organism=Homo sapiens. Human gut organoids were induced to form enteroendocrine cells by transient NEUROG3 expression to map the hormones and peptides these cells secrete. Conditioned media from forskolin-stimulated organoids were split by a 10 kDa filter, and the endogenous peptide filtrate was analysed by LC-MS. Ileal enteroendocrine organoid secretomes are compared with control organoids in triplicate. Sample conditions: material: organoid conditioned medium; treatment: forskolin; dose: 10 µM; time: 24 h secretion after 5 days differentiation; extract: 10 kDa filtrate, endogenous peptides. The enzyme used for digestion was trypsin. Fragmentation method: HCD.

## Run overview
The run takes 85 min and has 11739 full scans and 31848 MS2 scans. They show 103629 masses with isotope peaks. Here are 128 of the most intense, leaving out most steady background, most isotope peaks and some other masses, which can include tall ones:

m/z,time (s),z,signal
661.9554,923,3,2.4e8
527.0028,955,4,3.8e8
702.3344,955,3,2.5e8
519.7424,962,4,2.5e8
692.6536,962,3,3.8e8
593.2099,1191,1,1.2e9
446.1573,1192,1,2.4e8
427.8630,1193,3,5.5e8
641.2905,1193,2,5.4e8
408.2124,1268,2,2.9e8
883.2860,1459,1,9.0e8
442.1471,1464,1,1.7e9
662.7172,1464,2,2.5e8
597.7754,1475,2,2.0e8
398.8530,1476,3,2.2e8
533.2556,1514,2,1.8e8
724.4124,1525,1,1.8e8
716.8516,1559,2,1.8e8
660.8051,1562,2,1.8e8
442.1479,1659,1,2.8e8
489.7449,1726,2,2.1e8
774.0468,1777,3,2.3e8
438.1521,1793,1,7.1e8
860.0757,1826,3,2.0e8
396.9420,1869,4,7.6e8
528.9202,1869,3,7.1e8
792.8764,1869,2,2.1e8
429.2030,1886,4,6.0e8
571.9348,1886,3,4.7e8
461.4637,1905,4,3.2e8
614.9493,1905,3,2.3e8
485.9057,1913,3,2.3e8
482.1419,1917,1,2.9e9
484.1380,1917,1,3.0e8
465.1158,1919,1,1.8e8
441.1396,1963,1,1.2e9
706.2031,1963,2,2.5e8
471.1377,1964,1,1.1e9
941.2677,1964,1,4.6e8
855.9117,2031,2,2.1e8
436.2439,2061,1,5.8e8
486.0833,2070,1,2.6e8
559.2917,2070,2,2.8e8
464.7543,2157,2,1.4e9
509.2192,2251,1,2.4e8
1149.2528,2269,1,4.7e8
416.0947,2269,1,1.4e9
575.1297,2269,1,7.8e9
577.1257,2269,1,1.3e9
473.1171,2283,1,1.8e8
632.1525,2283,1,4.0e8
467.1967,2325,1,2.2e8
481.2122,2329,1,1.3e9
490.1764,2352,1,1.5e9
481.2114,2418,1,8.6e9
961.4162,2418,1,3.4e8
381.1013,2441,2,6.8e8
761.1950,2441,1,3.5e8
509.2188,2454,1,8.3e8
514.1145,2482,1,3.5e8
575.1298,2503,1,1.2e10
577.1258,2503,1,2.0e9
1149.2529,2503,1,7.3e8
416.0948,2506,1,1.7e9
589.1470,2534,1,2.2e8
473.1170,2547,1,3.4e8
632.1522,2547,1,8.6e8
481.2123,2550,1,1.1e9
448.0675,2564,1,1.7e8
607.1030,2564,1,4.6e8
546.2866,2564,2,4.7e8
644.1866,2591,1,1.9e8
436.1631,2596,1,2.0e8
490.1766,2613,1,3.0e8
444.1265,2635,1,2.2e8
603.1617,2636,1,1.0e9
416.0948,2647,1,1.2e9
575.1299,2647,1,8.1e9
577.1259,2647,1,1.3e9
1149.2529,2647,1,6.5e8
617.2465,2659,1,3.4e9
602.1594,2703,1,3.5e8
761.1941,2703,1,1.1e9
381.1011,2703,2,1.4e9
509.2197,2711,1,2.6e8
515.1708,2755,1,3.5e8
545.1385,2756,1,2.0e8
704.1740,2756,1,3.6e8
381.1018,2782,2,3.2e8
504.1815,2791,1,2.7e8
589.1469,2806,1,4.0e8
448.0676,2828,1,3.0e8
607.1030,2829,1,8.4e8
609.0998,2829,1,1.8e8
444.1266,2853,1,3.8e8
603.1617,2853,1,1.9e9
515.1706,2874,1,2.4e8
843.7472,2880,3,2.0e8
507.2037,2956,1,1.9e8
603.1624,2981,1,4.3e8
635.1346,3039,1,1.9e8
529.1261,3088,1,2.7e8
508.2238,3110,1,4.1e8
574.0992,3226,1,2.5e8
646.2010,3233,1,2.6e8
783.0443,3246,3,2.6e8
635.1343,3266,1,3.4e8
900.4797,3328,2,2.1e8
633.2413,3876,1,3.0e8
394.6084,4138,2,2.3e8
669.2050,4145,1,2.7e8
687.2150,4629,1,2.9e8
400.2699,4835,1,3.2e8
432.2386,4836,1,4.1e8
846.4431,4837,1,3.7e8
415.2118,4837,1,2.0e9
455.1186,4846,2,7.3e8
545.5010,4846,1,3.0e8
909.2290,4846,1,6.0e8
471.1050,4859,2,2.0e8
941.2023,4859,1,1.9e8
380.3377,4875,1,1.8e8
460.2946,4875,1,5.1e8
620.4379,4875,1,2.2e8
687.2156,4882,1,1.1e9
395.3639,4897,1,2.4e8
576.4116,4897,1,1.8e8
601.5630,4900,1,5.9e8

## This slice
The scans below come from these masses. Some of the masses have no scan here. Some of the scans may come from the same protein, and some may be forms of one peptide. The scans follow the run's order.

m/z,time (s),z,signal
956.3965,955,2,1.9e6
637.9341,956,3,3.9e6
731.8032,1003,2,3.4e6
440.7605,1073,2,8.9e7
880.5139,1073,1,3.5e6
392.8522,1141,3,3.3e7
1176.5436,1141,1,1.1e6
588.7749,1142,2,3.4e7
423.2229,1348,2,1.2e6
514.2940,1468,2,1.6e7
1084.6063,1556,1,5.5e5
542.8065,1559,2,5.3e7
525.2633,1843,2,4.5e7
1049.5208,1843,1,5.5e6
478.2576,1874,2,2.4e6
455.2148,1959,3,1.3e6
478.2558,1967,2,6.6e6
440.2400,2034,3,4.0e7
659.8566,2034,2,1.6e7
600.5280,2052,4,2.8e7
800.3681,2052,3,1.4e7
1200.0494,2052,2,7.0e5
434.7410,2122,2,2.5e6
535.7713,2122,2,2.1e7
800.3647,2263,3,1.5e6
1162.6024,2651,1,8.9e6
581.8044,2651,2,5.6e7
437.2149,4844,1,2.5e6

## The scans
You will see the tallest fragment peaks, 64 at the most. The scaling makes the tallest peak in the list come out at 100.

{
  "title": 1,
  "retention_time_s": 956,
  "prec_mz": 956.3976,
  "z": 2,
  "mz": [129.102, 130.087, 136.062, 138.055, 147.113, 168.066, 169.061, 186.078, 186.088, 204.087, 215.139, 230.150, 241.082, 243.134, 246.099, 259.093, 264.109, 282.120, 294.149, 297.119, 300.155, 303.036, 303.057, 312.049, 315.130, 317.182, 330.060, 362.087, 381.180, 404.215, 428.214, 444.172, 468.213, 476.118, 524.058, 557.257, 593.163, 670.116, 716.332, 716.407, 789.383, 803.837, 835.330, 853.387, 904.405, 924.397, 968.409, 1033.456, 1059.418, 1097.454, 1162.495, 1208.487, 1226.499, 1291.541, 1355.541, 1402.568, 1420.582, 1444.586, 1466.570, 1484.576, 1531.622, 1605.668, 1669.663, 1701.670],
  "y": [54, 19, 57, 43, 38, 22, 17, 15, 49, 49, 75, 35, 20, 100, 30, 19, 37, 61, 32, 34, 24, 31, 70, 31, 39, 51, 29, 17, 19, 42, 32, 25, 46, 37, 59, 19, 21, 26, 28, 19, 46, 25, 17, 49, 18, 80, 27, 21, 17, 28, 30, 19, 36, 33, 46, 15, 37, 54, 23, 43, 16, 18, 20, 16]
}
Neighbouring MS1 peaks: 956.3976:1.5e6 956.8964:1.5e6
Best match: LEGQEEEEDNRDSSM(ox)K, probability 99%
Identified fragments: {"129.10": "y1-18", "130.09": "y1-17", "147.11": "y1", "215.14": "a2", "230.15": "y2-64", "243.13": "b2", "294.15": "y2", "297.12": "internal-EGQ-18", "300.16": "b3", "315.13": "internal-EGQ", "317.18": "y3-64", "381.18": "y3", "404.22": "y4-64", "428.21": "b4", "444.17": "internal-EGQE", "468.21": "y4", "557.26": "b5", "789.38": "y7-64", "835.33": "y14(2+)", "853.39": "y7", "924.40": "parent-64(2+)", "968.41": "y8", "1033.46": "y9-64", "1059.42": "b9", "1097.45": "y9", "1162.50": "y10-64", "1208.49": "y10-18", "1226.50": "y10", "1291.54": "y11-64", "1355.54": "y11", "1420.58": "y12-64", "1444.59": "b12", "1466.57": "y12-18", "1484.58": "y12", "1531.62": "b13", "1605.67": "y14-64", "1669.66": "y14"}

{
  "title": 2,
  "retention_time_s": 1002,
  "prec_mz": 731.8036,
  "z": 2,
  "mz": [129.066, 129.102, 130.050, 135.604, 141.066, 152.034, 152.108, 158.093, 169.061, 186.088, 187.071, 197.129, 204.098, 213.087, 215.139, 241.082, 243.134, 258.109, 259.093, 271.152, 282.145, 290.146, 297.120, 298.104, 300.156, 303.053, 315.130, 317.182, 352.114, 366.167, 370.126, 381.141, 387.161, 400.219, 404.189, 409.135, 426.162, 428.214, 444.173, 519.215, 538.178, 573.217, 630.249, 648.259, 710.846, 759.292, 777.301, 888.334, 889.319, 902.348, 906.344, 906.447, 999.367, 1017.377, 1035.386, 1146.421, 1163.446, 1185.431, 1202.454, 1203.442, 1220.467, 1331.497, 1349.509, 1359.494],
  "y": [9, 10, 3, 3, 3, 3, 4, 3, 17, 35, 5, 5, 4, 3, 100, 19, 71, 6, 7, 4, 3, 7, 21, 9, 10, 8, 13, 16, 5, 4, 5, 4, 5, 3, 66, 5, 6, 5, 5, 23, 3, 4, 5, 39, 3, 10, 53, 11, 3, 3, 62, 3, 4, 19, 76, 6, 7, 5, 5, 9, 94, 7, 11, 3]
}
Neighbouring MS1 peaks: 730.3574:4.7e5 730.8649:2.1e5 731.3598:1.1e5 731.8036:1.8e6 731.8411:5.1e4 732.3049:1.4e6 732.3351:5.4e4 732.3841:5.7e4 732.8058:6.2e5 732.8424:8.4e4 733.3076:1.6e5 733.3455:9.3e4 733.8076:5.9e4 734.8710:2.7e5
Against scan 1, this peptide measures about 449.19 Da lighter. The peaks in common include scan 1's b2, b3 and b4. Shifted by that mass: scan 1's y7 to 404.19 (y3 here), y8 to 519.22 (y4 here), y9 to 648.26 (y5 here), y10 to 777.30 (y6 here), y11 to 906.34 (y7 here).
Best match: LEGQEEEEDNRD, probability 99%
Identified fragments: {"158.09": "internal-GQ-28", "169.06": "internal-EG-18", "186.09": "internal-GQ", "187.07": "internal-EG", "215.14": "a2", "241.08": "internal-EE-18", "243.13": "b2", "258.11": "internal-QE", "259.09": "internal-EE", "271.15": "internal-NR", "282.15": "b3-18", "290.15": "y2", "297.12": "internal-EGQ-18", "300.16": "b3", "315.13": "internal-EGQ", "387.16": "y3-17", "400.22": "a4", "404.19": "y3", "428.21": "b4", "444.17": "internal-EGQE", "519.22": "y4", "573.22": "y9-18(2+)", "630.25": "y5-18", "648.26": "y5", "759.29": "y6-18", "777.30": "y6", "888.33": "y7-18", "889.32": "y7-17", "906.34": "y7", "1017.38": "y8-18", "1035.39": "y8", "1146.42": "y9-17", "1163.45": "y9", "1202.45": "y10-18", "1203.44": "y10-17", "1220.47": "y10", "1331.50": "y11-18", "1349.51": "y11"}

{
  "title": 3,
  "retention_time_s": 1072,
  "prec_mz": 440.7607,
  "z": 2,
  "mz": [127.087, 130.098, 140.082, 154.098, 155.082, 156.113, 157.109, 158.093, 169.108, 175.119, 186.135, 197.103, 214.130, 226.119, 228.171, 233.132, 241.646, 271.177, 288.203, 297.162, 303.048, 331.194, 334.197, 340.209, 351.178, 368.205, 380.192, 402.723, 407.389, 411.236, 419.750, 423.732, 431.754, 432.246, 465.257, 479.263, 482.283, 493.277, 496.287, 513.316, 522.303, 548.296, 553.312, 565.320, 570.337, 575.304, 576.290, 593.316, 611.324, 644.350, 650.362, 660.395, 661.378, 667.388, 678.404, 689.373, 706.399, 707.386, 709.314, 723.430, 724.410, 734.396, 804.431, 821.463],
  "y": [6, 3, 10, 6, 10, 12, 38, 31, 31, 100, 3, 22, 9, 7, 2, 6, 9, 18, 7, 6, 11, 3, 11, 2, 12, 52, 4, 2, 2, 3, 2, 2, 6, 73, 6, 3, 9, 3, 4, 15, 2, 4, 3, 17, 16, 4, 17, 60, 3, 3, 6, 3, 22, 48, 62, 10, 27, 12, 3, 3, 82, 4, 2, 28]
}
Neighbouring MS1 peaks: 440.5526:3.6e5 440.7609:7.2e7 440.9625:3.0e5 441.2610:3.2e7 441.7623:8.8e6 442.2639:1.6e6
Best match: RGPGPQLR, probability 99%
Identified fragments: {"127.09": "internal-GP-28", "155.08": "internal-GP", "157.11": "y1-18", "158.09": "y1-17", "175.12": "y1", "186.14": "a2", "197.10": "b2-17", "214.13": "b2", "226.12": "internal-PQ", "233.13": "b5(2+)", "271.18": "y2-17", "288.20": "y2", "297.16": "b6(2+)", "334.20": "y6(2+)", "340.21": "a4", "351.18": "b4-17", "368.21": "b4", "380.19": "internal-PGPQ", "431.75": "parent-18(2+)", "432.25": "parent-17(2+)", "465.26": "b5", "493.28": "internal-PGPQL", "496.29": "y4-17", "513.32": "y4", "553.31": "y5-17", "565.32": "a6", "570.34": "y5", "575.30": "b6-18", "576.29": "b6-17", "593.32": "b6", "650.36": "y6-17", "667.39": "y6", "678.40": "a7", "689.37": "b7-17", "706.40": "b7", "707.39": "y7-17", "724.41": "y7"}

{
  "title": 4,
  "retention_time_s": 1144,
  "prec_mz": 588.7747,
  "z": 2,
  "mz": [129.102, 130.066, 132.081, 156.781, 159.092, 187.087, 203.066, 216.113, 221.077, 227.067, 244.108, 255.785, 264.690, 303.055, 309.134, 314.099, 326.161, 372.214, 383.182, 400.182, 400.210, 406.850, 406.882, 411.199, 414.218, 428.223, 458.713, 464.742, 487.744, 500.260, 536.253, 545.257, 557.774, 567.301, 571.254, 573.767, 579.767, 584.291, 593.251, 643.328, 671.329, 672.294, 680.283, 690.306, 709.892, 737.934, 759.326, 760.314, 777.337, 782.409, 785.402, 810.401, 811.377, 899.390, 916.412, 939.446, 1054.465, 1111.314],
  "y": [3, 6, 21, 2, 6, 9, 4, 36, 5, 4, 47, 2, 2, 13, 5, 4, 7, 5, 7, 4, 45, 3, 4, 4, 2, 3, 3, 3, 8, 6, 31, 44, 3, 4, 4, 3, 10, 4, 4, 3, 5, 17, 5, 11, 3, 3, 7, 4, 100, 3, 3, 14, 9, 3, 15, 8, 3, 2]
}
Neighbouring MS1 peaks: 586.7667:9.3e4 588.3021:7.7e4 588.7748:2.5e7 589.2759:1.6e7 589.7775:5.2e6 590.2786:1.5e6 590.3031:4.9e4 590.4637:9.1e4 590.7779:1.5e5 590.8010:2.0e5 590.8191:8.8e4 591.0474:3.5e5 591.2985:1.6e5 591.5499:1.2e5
Best match: GWRPSSREDS, probability 99%
Identified fragments: {"159.09": "imm(W)", "203.07": "y2-18", "216.11": "a2", "221.08": "y2", "244.11": "b2", "372.21": "a3", "383.18": "b3-17", "400.21": "b3", "414.22": "b7(2+)", "428.22": "internal-RPSS", "458.71": "y8-17(2+)", "536.25": "b9(2+)", "579.77": "parent-18(2+)", "584.29": "b5", "593.25": "y5", "643.33": "a6", "671.33": "b6", "672.29": "internal-PSSRED", "680.28": "y6", "759.33": "y7-18", "760.31": "y7-17", "777.34": "y7", "810.40": "b7-17", "916.41": "y8-17", "939.45": "b8-17", "1054.47": "b9-17"}

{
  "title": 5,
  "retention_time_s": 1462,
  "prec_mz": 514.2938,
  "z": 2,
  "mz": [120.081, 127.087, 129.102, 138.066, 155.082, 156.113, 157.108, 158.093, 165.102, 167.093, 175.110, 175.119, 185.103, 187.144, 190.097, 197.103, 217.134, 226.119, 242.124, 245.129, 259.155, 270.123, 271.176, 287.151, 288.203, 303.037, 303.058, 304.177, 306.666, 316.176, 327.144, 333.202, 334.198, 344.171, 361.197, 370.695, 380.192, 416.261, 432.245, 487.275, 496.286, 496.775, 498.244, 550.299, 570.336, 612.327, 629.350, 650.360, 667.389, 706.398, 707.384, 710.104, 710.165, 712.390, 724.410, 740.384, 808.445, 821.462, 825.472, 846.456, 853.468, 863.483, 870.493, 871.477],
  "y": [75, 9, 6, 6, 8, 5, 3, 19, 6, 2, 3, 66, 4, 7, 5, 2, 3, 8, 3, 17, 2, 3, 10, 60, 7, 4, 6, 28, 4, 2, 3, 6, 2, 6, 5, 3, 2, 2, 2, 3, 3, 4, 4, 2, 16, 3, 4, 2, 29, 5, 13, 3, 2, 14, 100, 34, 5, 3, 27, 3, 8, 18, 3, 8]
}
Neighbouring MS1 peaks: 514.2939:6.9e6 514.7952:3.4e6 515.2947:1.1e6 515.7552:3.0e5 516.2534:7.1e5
Compared with scan 3, the neutral mass is about 147.07 Da heavier. Shared peaks include that scan's y1, y2, y5, y6, y6(2+) and y7. Moved by the same mass, divided by the ion's charge: that scan's b2 to 361.20 (b3 here), b5 to 612.33 (b6 here), b5(2+) to 306.67 (b6(2+) here), b6 to 740.38 (b7 here), b6(2+) to 370.70 (b7(2+) here).
Best match: FRGPGPQLR, probability 99%
Identified fragments: {"120.08": "imm(F)", "127.09": "internal-GP-28", "155.08": "internal-GP", "157.11": "y1-18", "158.09": "y1-17", "175.12": "y1", "226.12": "internal-PQ", "271.18": "y2-17", "287.15": "b2-17", "288.20": "y2", "304.18": "b2", "306.67": "b6(2+)", "333.20": "a3", "334.20": "y6(2+)", "344.17": "b3-17", "361.20": "b3", "370.70": "b7(2+)", "380.19": "internal-PGPQ", "416.26": "y3", "432.25": "y8-17(2+)", "496.29": "y4-17", "498.24": "b5-17", "570.34": "y5", "612.33": "b6", "650.36": "y6-17", "667.39": "y6", "707.38": "y7-17", "712.39": "a7", "724.41": "y7", "740.38": "b7", "825.47": "a8", "853.47": "b8", "863.48": "y8-17"}

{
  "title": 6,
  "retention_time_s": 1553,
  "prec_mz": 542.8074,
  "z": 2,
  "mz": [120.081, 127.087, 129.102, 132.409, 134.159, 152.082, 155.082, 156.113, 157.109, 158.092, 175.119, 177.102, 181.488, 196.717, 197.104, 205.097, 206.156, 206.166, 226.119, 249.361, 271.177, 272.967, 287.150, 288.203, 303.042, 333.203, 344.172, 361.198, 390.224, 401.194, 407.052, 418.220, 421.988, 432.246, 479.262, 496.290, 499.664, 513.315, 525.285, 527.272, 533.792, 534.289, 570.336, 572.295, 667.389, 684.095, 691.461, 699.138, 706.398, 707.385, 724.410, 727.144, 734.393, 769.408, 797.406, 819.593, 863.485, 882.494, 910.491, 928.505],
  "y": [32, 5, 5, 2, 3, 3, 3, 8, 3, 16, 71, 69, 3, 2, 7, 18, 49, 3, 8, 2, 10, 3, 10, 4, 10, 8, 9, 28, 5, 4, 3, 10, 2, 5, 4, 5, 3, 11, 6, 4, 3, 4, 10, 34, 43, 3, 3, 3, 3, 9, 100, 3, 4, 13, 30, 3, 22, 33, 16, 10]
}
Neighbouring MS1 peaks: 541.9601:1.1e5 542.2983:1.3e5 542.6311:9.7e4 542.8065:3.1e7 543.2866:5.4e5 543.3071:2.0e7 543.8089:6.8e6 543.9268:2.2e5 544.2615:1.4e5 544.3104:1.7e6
Relative to scan 5, this peptide measures about 57.03 Da heavier. Shared peaks include scan 5's y1, y2, y5, y6 and y7. Shifted by that mass: that scan's b2 to 361.20 (b3 here), b3 to 418.22 (b4 here), b7 to 797.41 (b8 here), b8 to 910.49 (b9 here).
Best match: GFRGPGPQLR, probability 99%
Identified fragments: {"120.08": "imm(F)", "127.09": "internal-GP-28", "155.08": "internal-GP", "157.11": "y1-18", "158.09": "y1-17", "175.12": "y1", "177.10": "a2", "205.10": "b2", "226.12": "internal-PQ", "271.18": "y2-17", "288.20": "y2", "333.20": "a3", "344.17": "b3-17", "361.20": "b3", "390.22": "a4", "401.19": "b4-17", "418.22": "b4", "432.25": "y8-17(2+)", "496.29": "y4-17", "513.32": "y4", "534.29": "parent-17(2+)", "570.34": "y5", "572.30": "b6", "667.39": "y6", "707.39": "y7-17", "724.41": "y7", "769.41": "a8", "797.41": "b8", "863.49": "y8-17", "882.49": "a9", "910.49": "b9"}

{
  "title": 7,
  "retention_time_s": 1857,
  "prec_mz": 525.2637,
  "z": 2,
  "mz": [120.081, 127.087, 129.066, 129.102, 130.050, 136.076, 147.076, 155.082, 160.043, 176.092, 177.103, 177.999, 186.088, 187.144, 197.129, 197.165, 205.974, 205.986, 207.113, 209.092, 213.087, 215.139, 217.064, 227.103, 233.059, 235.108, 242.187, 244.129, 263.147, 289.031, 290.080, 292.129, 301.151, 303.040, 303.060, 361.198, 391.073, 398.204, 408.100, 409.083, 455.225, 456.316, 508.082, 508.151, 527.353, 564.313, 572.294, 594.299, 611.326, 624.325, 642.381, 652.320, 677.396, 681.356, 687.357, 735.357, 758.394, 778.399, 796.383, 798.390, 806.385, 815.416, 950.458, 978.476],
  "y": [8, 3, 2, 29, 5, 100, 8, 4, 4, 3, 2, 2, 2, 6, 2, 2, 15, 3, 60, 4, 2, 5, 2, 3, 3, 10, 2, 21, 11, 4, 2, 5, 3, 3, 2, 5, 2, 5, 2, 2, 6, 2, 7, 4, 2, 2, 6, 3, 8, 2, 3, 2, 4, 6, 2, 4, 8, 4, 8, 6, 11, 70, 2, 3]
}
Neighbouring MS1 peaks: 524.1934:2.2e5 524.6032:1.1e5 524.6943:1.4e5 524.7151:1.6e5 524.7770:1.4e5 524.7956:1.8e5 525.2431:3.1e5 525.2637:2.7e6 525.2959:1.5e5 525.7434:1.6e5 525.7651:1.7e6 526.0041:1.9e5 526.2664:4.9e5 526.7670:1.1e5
Best match: AYGFRGPGPQ, probability 99%
Identified fragments: {"120.08": "imm(F)", "127.09": "internal-GP-28", "129.07": "y1-18", "130.05": "y1-17", "136.08": "imm(Y)", "147.08": "y1", "155.08": "internal-GP", "207.11": "a2", "227.10": "y2-17", "235.11": "b2", "244.13": "y2", "292.13": "b3", "301.15": "y3", "361.20": "internal-GFR", "398.20": "y4", "455.23": "y5", "594.30": "y6-17", "611.33": "y6", "624.33": "a6", "652.32": "b6", "758.39": "y7", "798.39": "y8-17", "815.42": "y8", "978.48": "y9"}

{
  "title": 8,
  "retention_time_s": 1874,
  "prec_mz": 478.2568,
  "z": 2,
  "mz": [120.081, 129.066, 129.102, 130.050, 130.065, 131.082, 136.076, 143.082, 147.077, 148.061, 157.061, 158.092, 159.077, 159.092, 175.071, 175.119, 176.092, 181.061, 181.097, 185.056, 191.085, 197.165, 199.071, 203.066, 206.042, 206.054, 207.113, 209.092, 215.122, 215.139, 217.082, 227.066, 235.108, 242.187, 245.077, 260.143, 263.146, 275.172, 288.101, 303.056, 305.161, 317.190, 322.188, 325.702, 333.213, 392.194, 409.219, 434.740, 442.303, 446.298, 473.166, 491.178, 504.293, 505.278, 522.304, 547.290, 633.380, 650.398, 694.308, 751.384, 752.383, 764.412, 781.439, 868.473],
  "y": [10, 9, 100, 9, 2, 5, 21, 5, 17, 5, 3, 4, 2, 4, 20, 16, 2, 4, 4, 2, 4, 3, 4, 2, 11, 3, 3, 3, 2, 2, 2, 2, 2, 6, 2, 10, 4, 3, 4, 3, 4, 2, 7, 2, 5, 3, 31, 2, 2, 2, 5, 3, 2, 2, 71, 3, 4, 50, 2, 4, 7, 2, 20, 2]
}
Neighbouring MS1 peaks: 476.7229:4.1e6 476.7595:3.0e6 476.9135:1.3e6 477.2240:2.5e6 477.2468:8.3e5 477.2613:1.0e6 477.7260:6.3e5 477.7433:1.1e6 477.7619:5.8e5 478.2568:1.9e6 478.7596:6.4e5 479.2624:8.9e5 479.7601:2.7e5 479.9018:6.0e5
Best match: SSMKLSFR, probability 99%
Identified fragments: {"120.08": "imm(F)", "147.08": "a2", "157.06": "b2-18", "158.09": "y1-17", "175.07": "b2", "175.12": "y1", "207.11": "internal-SF-28", "209.09": "b4-17(2+)", "235.11": "internal-SF", "242.19": "internal-KL", "260.14": "internal-MK", "288.10": "b3-18", "305.16": "y2-17", "317.19": "y5-17(2+)", "322.19": "y2", "325.70": "y5(2+)", "392.19": "y3-17", "409.22": "y3", "434.74": "y7(2+)", "504.29": "y4-18", "505.28": "y4-17", "522.30": "y4", "547.29": "b5", "650.40": "y5", "764.41": "y6-17", "781.44": "y6", "868.47": "y7"}

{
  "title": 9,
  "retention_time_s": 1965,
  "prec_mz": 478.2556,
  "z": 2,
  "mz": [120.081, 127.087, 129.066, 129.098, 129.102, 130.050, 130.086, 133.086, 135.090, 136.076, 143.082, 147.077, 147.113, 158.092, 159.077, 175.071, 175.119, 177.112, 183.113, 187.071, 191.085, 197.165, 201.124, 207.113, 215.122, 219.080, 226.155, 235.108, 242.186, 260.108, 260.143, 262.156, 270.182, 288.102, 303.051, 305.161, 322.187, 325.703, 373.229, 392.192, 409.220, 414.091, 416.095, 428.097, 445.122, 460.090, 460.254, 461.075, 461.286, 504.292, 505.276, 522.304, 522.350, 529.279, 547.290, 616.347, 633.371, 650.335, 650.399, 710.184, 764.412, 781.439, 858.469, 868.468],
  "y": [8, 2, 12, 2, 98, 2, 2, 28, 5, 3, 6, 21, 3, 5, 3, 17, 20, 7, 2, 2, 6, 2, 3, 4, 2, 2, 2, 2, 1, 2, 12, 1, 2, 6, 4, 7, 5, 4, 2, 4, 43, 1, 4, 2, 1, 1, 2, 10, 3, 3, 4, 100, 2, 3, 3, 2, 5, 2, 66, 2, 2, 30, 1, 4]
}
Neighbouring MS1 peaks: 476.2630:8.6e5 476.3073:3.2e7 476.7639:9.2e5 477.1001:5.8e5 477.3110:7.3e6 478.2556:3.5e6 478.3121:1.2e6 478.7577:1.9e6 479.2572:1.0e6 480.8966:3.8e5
Same precursor as scan 8, but 2 min later. The peaks in common include that scan's y1, y2, y3, y4, y5, y5(2+), y6 and y7.
Best match: SSMKLSFR, probability 99%
Identified fragments: {"120.08": "imm(F)", "147.08": "a2", "158.09": "y1-17", "175.07": "b2", "175.12": "y1", "183.11": "internal-LS-18", "191.09": "internal-SM-28", "201.12": "internal-LS", "207.11": "internal-SF-28", "219.08": "internal-SM", "235.11": "internal-SF", "242.19": "internal-KL", "260.14": "internal-MK", "288.10": "b3-18", "305.16": "y2-17", "322.19": "y2", "325.70": "y5(2+)", "373.23": "internal-MKL", "392.19": "y3-17", "409.22": "y3", "504.29": "y4-18", "505.28": "y4-17", "522.30": "y4", "529.28": "b5-18", "547.29": "b5", "633.37": "y5-17", "650.40": "y5", "764.41": "y6-17", "781.44": "y6", "868.47": "y7"}

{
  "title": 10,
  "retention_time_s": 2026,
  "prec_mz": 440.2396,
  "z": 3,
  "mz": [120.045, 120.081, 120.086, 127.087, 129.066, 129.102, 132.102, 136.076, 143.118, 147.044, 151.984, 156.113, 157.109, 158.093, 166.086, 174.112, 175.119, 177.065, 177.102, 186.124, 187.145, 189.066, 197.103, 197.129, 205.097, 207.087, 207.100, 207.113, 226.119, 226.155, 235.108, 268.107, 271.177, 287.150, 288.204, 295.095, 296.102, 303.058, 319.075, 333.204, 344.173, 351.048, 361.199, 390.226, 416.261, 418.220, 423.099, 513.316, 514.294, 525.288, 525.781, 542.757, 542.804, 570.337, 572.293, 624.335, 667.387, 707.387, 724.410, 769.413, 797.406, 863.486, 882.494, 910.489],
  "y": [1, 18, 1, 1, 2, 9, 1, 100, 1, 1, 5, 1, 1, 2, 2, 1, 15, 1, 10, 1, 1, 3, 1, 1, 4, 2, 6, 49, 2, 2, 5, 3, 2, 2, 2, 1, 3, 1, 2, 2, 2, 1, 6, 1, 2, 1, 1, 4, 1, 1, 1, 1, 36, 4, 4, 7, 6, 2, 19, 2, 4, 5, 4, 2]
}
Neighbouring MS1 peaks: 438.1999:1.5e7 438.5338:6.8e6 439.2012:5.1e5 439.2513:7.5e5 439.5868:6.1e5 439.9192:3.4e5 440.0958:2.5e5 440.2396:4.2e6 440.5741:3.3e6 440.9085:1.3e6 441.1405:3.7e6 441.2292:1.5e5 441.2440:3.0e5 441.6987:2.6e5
Compared with scan 6, this peptide measures about 234.10 Da heavier. Shared peaks include that scan's y1, y2, y4, y5, y6 and y7.
Best match: AYGFRGPGPQLR, probability 99%
Identified fragments: {"120.08": "imm(F)", "136.08": "imm(Y)", "157.11": "y1-18", "158.09": "y1-17", "175.12": "y1", "177.10": "internal-GF-28", "205.10": "internal-GF", "207.11": "a2", "226.12": "internal-PQ", "235.11": "b2", "271.18": "y2-17", "288.20": "y2", "361.20": "internal-GFR", "416.26": "y3", "418.22": "internal-GFRG", "513.32": "y4", "514.29": "y9(2+)", "542.80": "y10(2+)", "570.34": "y5", "624.34": "y11(2+)", "667.39": "y6", "707.39": "y7-17", "724.41": "y7", "863.49": "y8-17"}

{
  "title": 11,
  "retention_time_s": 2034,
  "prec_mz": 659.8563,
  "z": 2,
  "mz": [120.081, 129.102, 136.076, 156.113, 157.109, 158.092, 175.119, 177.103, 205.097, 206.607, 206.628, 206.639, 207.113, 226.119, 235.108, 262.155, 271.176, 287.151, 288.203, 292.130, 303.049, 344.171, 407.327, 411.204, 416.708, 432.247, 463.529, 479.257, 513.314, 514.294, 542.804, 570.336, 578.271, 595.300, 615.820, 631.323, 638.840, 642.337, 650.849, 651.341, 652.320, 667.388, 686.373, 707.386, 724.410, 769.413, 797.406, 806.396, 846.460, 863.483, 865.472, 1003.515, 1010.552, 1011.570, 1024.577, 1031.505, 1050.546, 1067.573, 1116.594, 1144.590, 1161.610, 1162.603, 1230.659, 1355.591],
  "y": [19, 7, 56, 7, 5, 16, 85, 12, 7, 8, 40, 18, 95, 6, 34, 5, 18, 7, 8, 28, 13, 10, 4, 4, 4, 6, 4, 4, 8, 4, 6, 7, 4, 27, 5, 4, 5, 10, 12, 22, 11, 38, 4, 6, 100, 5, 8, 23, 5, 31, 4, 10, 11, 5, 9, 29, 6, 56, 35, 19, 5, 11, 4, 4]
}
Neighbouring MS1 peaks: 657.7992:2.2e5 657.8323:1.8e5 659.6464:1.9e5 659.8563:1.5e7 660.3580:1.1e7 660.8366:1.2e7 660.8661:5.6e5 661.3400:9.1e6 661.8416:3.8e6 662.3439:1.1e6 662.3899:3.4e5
Same neutral mass as scan 10, in a different charge state and at about the same time. The peaks in common include that scan's y1, y2, y4, y5, y6, y7, y9(2+) and y10(2+).
Best match: AYGFRGPGPQLR, probability 99%
Identified fragments: {"120.08": "imm(F)", "136.08": "imm(Y)", "157.11": "y1-18", "158.09": "y1-17", "175.12": "y1", "177.10": "internal-GF-28", "205.10": "internal-GF", "207.11": "a2", "226.12": "internal-PQ", "235.11": "b2", "271.18": "y2-17", "288.20": "y2", "292.13": "b3", "432.25": "y8-17(2+)", "513.31": "y4", "514.29": "y9(2+)", "542.80": "y10(2+)", "570.34": "y5", "578.27": "b5-17", "595.30": "b5", "615.82": "y11-17(2+)", "650.85": "parent-18(2+)", "651.34": "parent-17(2+)", "652.32": "b6", "667.39": "y6", "707.39": "y7-17", "724.41": "y7", "806.40": "b8", "863.48": "y8-17", "1003.52": "a10", "1010.55": "y9-17", "1031.51": "b10", "1067.57": "y10-17", "1116.59": "a11", "1144.59": "b11"}

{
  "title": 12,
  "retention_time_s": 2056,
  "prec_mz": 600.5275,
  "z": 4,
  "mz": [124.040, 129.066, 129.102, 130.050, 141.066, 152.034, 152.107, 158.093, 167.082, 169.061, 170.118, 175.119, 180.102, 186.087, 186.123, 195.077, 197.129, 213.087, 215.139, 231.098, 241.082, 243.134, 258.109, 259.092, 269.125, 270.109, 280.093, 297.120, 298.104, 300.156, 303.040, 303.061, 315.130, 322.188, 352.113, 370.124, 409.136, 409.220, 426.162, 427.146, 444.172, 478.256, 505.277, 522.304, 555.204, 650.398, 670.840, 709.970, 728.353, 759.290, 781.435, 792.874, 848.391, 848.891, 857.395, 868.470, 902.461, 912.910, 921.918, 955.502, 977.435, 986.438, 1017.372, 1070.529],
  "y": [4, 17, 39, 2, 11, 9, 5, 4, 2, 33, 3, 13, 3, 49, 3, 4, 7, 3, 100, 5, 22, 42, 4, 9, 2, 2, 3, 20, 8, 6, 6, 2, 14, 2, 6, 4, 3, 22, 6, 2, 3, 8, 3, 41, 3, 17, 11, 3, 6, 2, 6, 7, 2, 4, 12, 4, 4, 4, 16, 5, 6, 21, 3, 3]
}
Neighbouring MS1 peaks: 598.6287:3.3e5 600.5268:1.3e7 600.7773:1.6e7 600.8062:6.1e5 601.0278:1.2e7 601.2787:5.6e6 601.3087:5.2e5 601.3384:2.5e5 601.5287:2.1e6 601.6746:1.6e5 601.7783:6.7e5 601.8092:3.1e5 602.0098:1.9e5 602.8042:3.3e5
Against scan 8, this peptide measures about 1443.58 Da heavier. Recurring here: that scan's y1, y2, y3, y4, y5, y6 and y7.
Best match: LEGQEEEEDNRDSSMKLSFR, probability 99%
Identified fragments: {"158.09": "y1-17", "175.12": "y1", "186.09": "internal-GQ", "215.14": "a2", "231.10": "internal-EE-28", "241.08": "internal-EE-18", "243.13": "b2", "258.11": "internal-QE", "259.09": "internal-EE", "297.12": "internal-EGQ-18", "300.16": "b3", "315.13": "internal-EGQ", "322.19": "y2", "409.22": "y3", "444.17": "internal-EGQE", "478.26": "y8(2+)", "505.28": "y4-17", "522.30": "y4", "650.40": "y5", "670.84": "y11(2+)", "728.35": "y12(2+)", "781.44": "y6", "792.87": "y13(2+)", "848.39": "y14-18(2+)", "848.89": "y14-18(2+) iso1", "857.40": "y14(2+)", "868.47": "y7", "912.91": "y15-18(2+)", "921.92": "y15(2+)", "955.50": "y8", "977.44": "y16-18(2+)", "986.44": "y16(2+)", "1070.53": "y9"}

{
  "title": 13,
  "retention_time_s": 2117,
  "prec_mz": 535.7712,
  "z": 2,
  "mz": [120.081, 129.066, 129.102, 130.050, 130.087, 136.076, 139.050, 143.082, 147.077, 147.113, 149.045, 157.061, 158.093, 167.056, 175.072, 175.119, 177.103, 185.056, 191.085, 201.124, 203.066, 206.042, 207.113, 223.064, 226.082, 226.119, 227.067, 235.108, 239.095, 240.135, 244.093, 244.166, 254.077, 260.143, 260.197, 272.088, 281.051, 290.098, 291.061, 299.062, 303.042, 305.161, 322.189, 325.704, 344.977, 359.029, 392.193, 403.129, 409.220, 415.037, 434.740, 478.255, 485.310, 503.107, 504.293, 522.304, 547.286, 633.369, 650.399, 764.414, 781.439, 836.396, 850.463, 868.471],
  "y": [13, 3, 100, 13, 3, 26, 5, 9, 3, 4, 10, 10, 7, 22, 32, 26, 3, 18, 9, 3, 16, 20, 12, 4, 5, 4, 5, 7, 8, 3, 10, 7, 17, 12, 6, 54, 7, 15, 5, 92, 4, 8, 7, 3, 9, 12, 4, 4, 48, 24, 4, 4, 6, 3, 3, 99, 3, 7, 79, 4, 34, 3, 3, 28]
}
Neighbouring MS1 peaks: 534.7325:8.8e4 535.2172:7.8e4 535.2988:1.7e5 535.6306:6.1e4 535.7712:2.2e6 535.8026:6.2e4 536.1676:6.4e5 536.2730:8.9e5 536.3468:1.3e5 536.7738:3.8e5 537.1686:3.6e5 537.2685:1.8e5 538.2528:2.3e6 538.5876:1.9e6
Compared with scan 8, this peptide measures about 115.03 Da heavier. Recurring here: scan 8's y2, y3, y4, y5, y5(2+), y6, y7 and y7(2+). Shifted by that mass: scan 8's b2 to 290.10 (b3 here).
Best match: DSSMKLSFR, probability 99%
Identified fragments: {"120.08": "imm(F)", "158.09": "y1-17", "175.07": "a2", "175.12": "y1", "185.06": "b2-18", "201.12": "internal-LS", "203.07": "b2", "207.11": "internal-SF-28", "235.11": "internal-SF", "260.14": "internal-MK", "272.09": "b3-18", "290.10": "b3", "305.16": "y2-17", "322.19": "y2", "325.70": "y5(2+)", "392.19": "y3-17", "403.13": "b4-18", "409.22": "y3", "434.74": "y7(2+)", "478.26": "y8(2+)", "504.29": "y4-18", "522.30": "y4", "633.37": "y5-17", "650.40": "y5", "764.41": "y6-17", "781.44": "y6", "850.46": "y7-18", "868.47": "y7"}

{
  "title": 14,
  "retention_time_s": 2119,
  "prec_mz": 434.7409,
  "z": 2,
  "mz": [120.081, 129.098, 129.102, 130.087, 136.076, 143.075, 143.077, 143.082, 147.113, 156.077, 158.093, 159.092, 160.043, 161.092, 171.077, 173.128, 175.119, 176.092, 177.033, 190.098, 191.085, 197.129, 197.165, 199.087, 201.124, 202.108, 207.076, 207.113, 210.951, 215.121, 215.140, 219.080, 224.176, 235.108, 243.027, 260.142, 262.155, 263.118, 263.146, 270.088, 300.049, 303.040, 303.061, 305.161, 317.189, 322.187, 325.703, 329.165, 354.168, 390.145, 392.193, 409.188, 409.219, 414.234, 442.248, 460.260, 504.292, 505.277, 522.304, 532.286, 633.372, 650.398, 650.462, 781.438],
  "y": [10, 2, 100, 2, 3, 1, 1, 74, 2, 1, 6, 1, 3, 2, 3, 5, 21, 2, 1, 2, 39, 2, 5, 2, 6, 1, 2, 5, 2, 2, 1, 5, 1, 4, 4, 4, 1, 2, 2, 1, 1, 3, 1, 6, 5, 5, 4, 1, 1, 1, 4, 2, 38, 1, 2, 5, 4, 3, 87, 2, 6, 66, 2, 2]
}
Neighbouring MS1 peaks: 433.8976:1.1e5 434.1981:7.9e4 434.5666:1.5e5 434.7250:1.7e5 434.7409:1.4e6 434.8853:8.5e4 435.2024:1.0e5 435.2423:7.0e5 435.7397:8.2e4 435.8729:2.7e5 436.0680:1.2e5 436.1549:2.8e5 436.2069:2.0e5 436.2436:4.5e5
Relative to scan 9, the neutral mass is about 87.03 Da lighter. Recurring here: that scan's y1, y2, y3, y4, y5, y5(2+) and y6. Shifted by that mass: scan 9's b5 to 460.26 (b4 here).
Best match: SMKLSFR, probability 99%
Identified fragments: {"120.08": "imm(F)", "158.09": "y1-17", "173.13": "internal-LS-28", "175.12": "y1", "191.09": "a2", "201.12": "internal-LS", "207.11": "internal-SF-28", "219.08": "b2", "235.11": "internal-SF", "260.14": "internal-MK", "305.16": "y2-17", "317.19": "y5-17(2+)", "322.19": "y2", "325.70": "y5(2+)", "329.17": "b3-18", "392.19": "y3-17", "409.22": "y3", "442.25": "b4-18", "460.26": "b4", "504.29": "y4-18", "505.28": "y4-17", "522.30": "y4", "633.37": "y5-17", "650.40": "y5", "781.44": "y6"}

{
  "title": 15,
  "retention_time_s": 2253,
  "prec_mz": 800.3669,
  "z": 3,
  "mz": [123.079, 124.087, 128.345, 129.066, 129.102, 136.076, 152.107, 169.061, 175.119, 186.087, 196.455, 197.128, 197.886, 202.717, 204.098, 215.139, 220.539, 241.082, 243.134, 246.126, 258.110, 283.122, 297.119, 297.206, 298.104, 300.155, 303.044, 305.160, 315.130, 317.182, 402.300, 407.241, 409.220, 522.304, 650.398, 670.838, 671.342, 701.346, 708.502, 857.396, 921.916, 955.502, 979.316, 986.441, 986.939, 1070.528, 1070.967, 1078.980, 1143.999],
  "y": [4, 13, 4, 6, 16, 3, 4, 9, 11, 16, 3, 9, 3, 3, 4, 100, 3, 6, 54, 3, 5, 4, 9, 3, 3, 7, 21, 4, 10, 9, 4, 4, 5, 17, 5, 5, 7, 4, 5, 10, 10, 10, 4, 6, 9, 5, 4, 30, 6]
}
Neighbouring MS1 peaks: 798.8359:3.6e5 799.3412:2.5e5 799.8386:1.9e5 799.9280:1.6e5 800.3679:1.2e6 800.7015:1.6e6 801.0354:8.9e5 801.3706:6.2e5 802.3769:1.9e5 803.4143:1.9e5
The same neutral mass as scan 12, in a different charge state, but 3 min later. Shared peaks include scan 12's y4, y5, y8, y9, y11(2+), y14(2+), y15(2+) and y16(2+).
Best match: LEGQEEEEDNRDSSMKLSFR, probability 99%
Identified fragments: {"175.12": "y1", "186.09": "internal-GQ", "215.14": "a2", "243.13": "b2", "258.11": "internal-QE", "297.12": "internal-EGQ-18", "300.16": "b3", "305.16": "y2-17", "315.13": "internal-EGQ", "409.22": "y3", "522.30": "y4", "650.40": "y5", "670.84": "y11(2+)", "671.34": "y11(2+) iso1", "857.40": "y14(2+)", "921.92": "y15(2+)", "955.50": "y8", "986.44": "y16(2+)", "986.94": "b17-18(2+)", "1070.53": "y9", "1078.98": "y18(2+)"}

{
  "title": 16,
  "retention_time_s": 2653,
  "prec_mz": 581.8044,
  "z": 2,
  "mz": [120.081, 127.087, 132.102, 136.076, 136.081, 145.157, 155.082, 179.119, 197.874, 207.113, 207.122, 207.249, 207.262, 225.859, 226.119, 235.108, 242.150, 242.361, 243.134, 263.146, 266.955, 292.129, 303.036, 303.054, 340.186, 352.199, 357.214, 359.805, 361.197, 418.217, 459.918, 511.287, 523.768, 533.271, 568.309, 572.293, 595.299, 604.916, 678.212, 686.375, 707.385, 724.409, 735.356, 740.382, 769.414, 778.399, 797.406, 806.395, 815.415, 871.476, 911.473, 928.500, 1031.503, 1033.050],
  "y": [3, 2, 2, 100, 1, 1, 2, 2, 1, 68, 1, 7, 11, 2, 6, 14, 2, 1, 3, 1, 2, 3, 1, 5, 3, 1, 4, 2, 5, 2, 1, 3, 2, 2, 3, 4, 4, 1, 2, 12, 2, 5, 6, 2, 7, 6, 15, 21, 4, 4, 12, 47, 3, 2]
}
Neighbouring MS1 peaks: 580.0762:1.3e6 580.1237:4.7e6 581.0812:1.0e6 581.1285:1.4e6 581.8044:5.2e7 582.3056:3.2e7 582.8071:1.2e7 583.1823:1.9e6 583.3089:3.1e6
Relative to scan 7, the neutral mass is about 113.08 Da heavier. Recurring here: scan 7's b2 and b3. Shifted by that mass: scan 7's y2 to 357.21 (y3 here), y4 to 511.29 (y5 here), y5 to 568.31 (y6 here), y6 to 724.41 (y7 here), y7 to 871.48 (y8 here).
Best match: AYGFRGPGPQL, probability 99%
Identified fragments: {"120.08": "imm(F)", "127.09": "internal-GP-28", "132.10": "y1", "136.08": "imm(Y)", "155.08": "internal-GP", "207.11": "a2", "226.12": "internal-PQ", "235.11": "b2", "242.15": "y2-18", "243.13": "y2-17", "292.13": "b3", "340.19": "y3-17", "357.21": "y3", "361.20": "internal-GFR", "418.22": "internal-GFRG", "511.29": "y5", "568.31": "y6", "595.30": "b5", "707.39": "y7-17", "724.41": "y7", "778.40": "a8", "806.40": "b8", "871.48": "y8", "911.47": "y9-17", "928.50": "y9", "1031.50": "b10"}

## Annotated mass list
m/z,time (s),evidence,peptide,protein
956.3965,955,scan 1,LEGQEEEEDNRDSSM(ox)K,CHGA
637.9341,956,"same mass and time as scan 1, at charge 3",LEGQEEEEDNRDSSM(ox)K,CHGA
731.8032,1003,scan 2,LEGQEEEEDNRD,CHGA
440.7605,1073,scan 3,RGPGPQLR,CHGA
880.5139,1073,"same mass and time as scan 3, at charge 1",RGPGPQLR,CHGA
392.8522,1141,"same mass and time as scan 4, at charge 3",GWRPSSREDS,CHGA
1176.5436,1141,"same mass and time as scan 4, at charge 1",GWRPSSREDS,CHGA
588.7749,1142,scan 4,GWRPSSREDS,CHGA
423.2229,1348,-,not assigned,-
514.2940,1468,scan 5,FRGPGPQLR,CHGA
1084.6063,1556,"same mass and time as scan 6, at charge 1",GFRGPGPQLR,CHGA
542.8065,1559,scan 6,GFRGPGPQLR,CHGA
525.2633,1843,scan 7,AYGFRGPGPQ,CHGA
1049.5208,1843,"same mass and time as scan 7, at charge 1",AYGFRGPGPQ,CHGA
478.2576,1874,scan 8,SSMKLSFR,CHGA
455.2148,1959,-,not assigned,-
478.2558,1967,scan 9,SSMKLSFR,CHGA
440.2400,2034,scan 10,AYGFRGPGPQLR,CHGA
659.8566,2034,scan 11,AYGFRGPGPQLR,CHGA
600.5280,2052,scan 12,LEGQEEEEDNRDSSMKLSFR,CHGA
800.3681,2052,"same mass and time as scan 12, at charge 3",LEGQEEEEDNRDSSMKLSFR,CHGA
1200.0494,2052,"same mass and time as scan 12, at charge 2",LEGQEEEEDNRDSSMKLSFR,CHGA
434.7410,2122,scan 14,SMKLSFR,CHGA
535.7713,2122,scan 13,DSSMKLSFR,CHGA
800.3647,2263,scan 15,LEGQEEEEDNRDSSMKLSFR,CHGA
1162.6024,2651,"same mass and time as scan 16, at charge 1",AYGFRGPGPQL,CHGA
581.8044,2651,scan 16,AYGFRGPGPQL,CHGA
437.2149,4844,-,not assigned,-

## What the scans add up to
- Scans 1, 2, 3, 4, 5, 6, 7, 8, 9, 10, 11, 12, 13, 14, 15 and 16: 13 peptides of Chromogranin-A (CHGA, P10645). These scans cover residues 358-377, 380-391 and 393-402 of its 457 residues.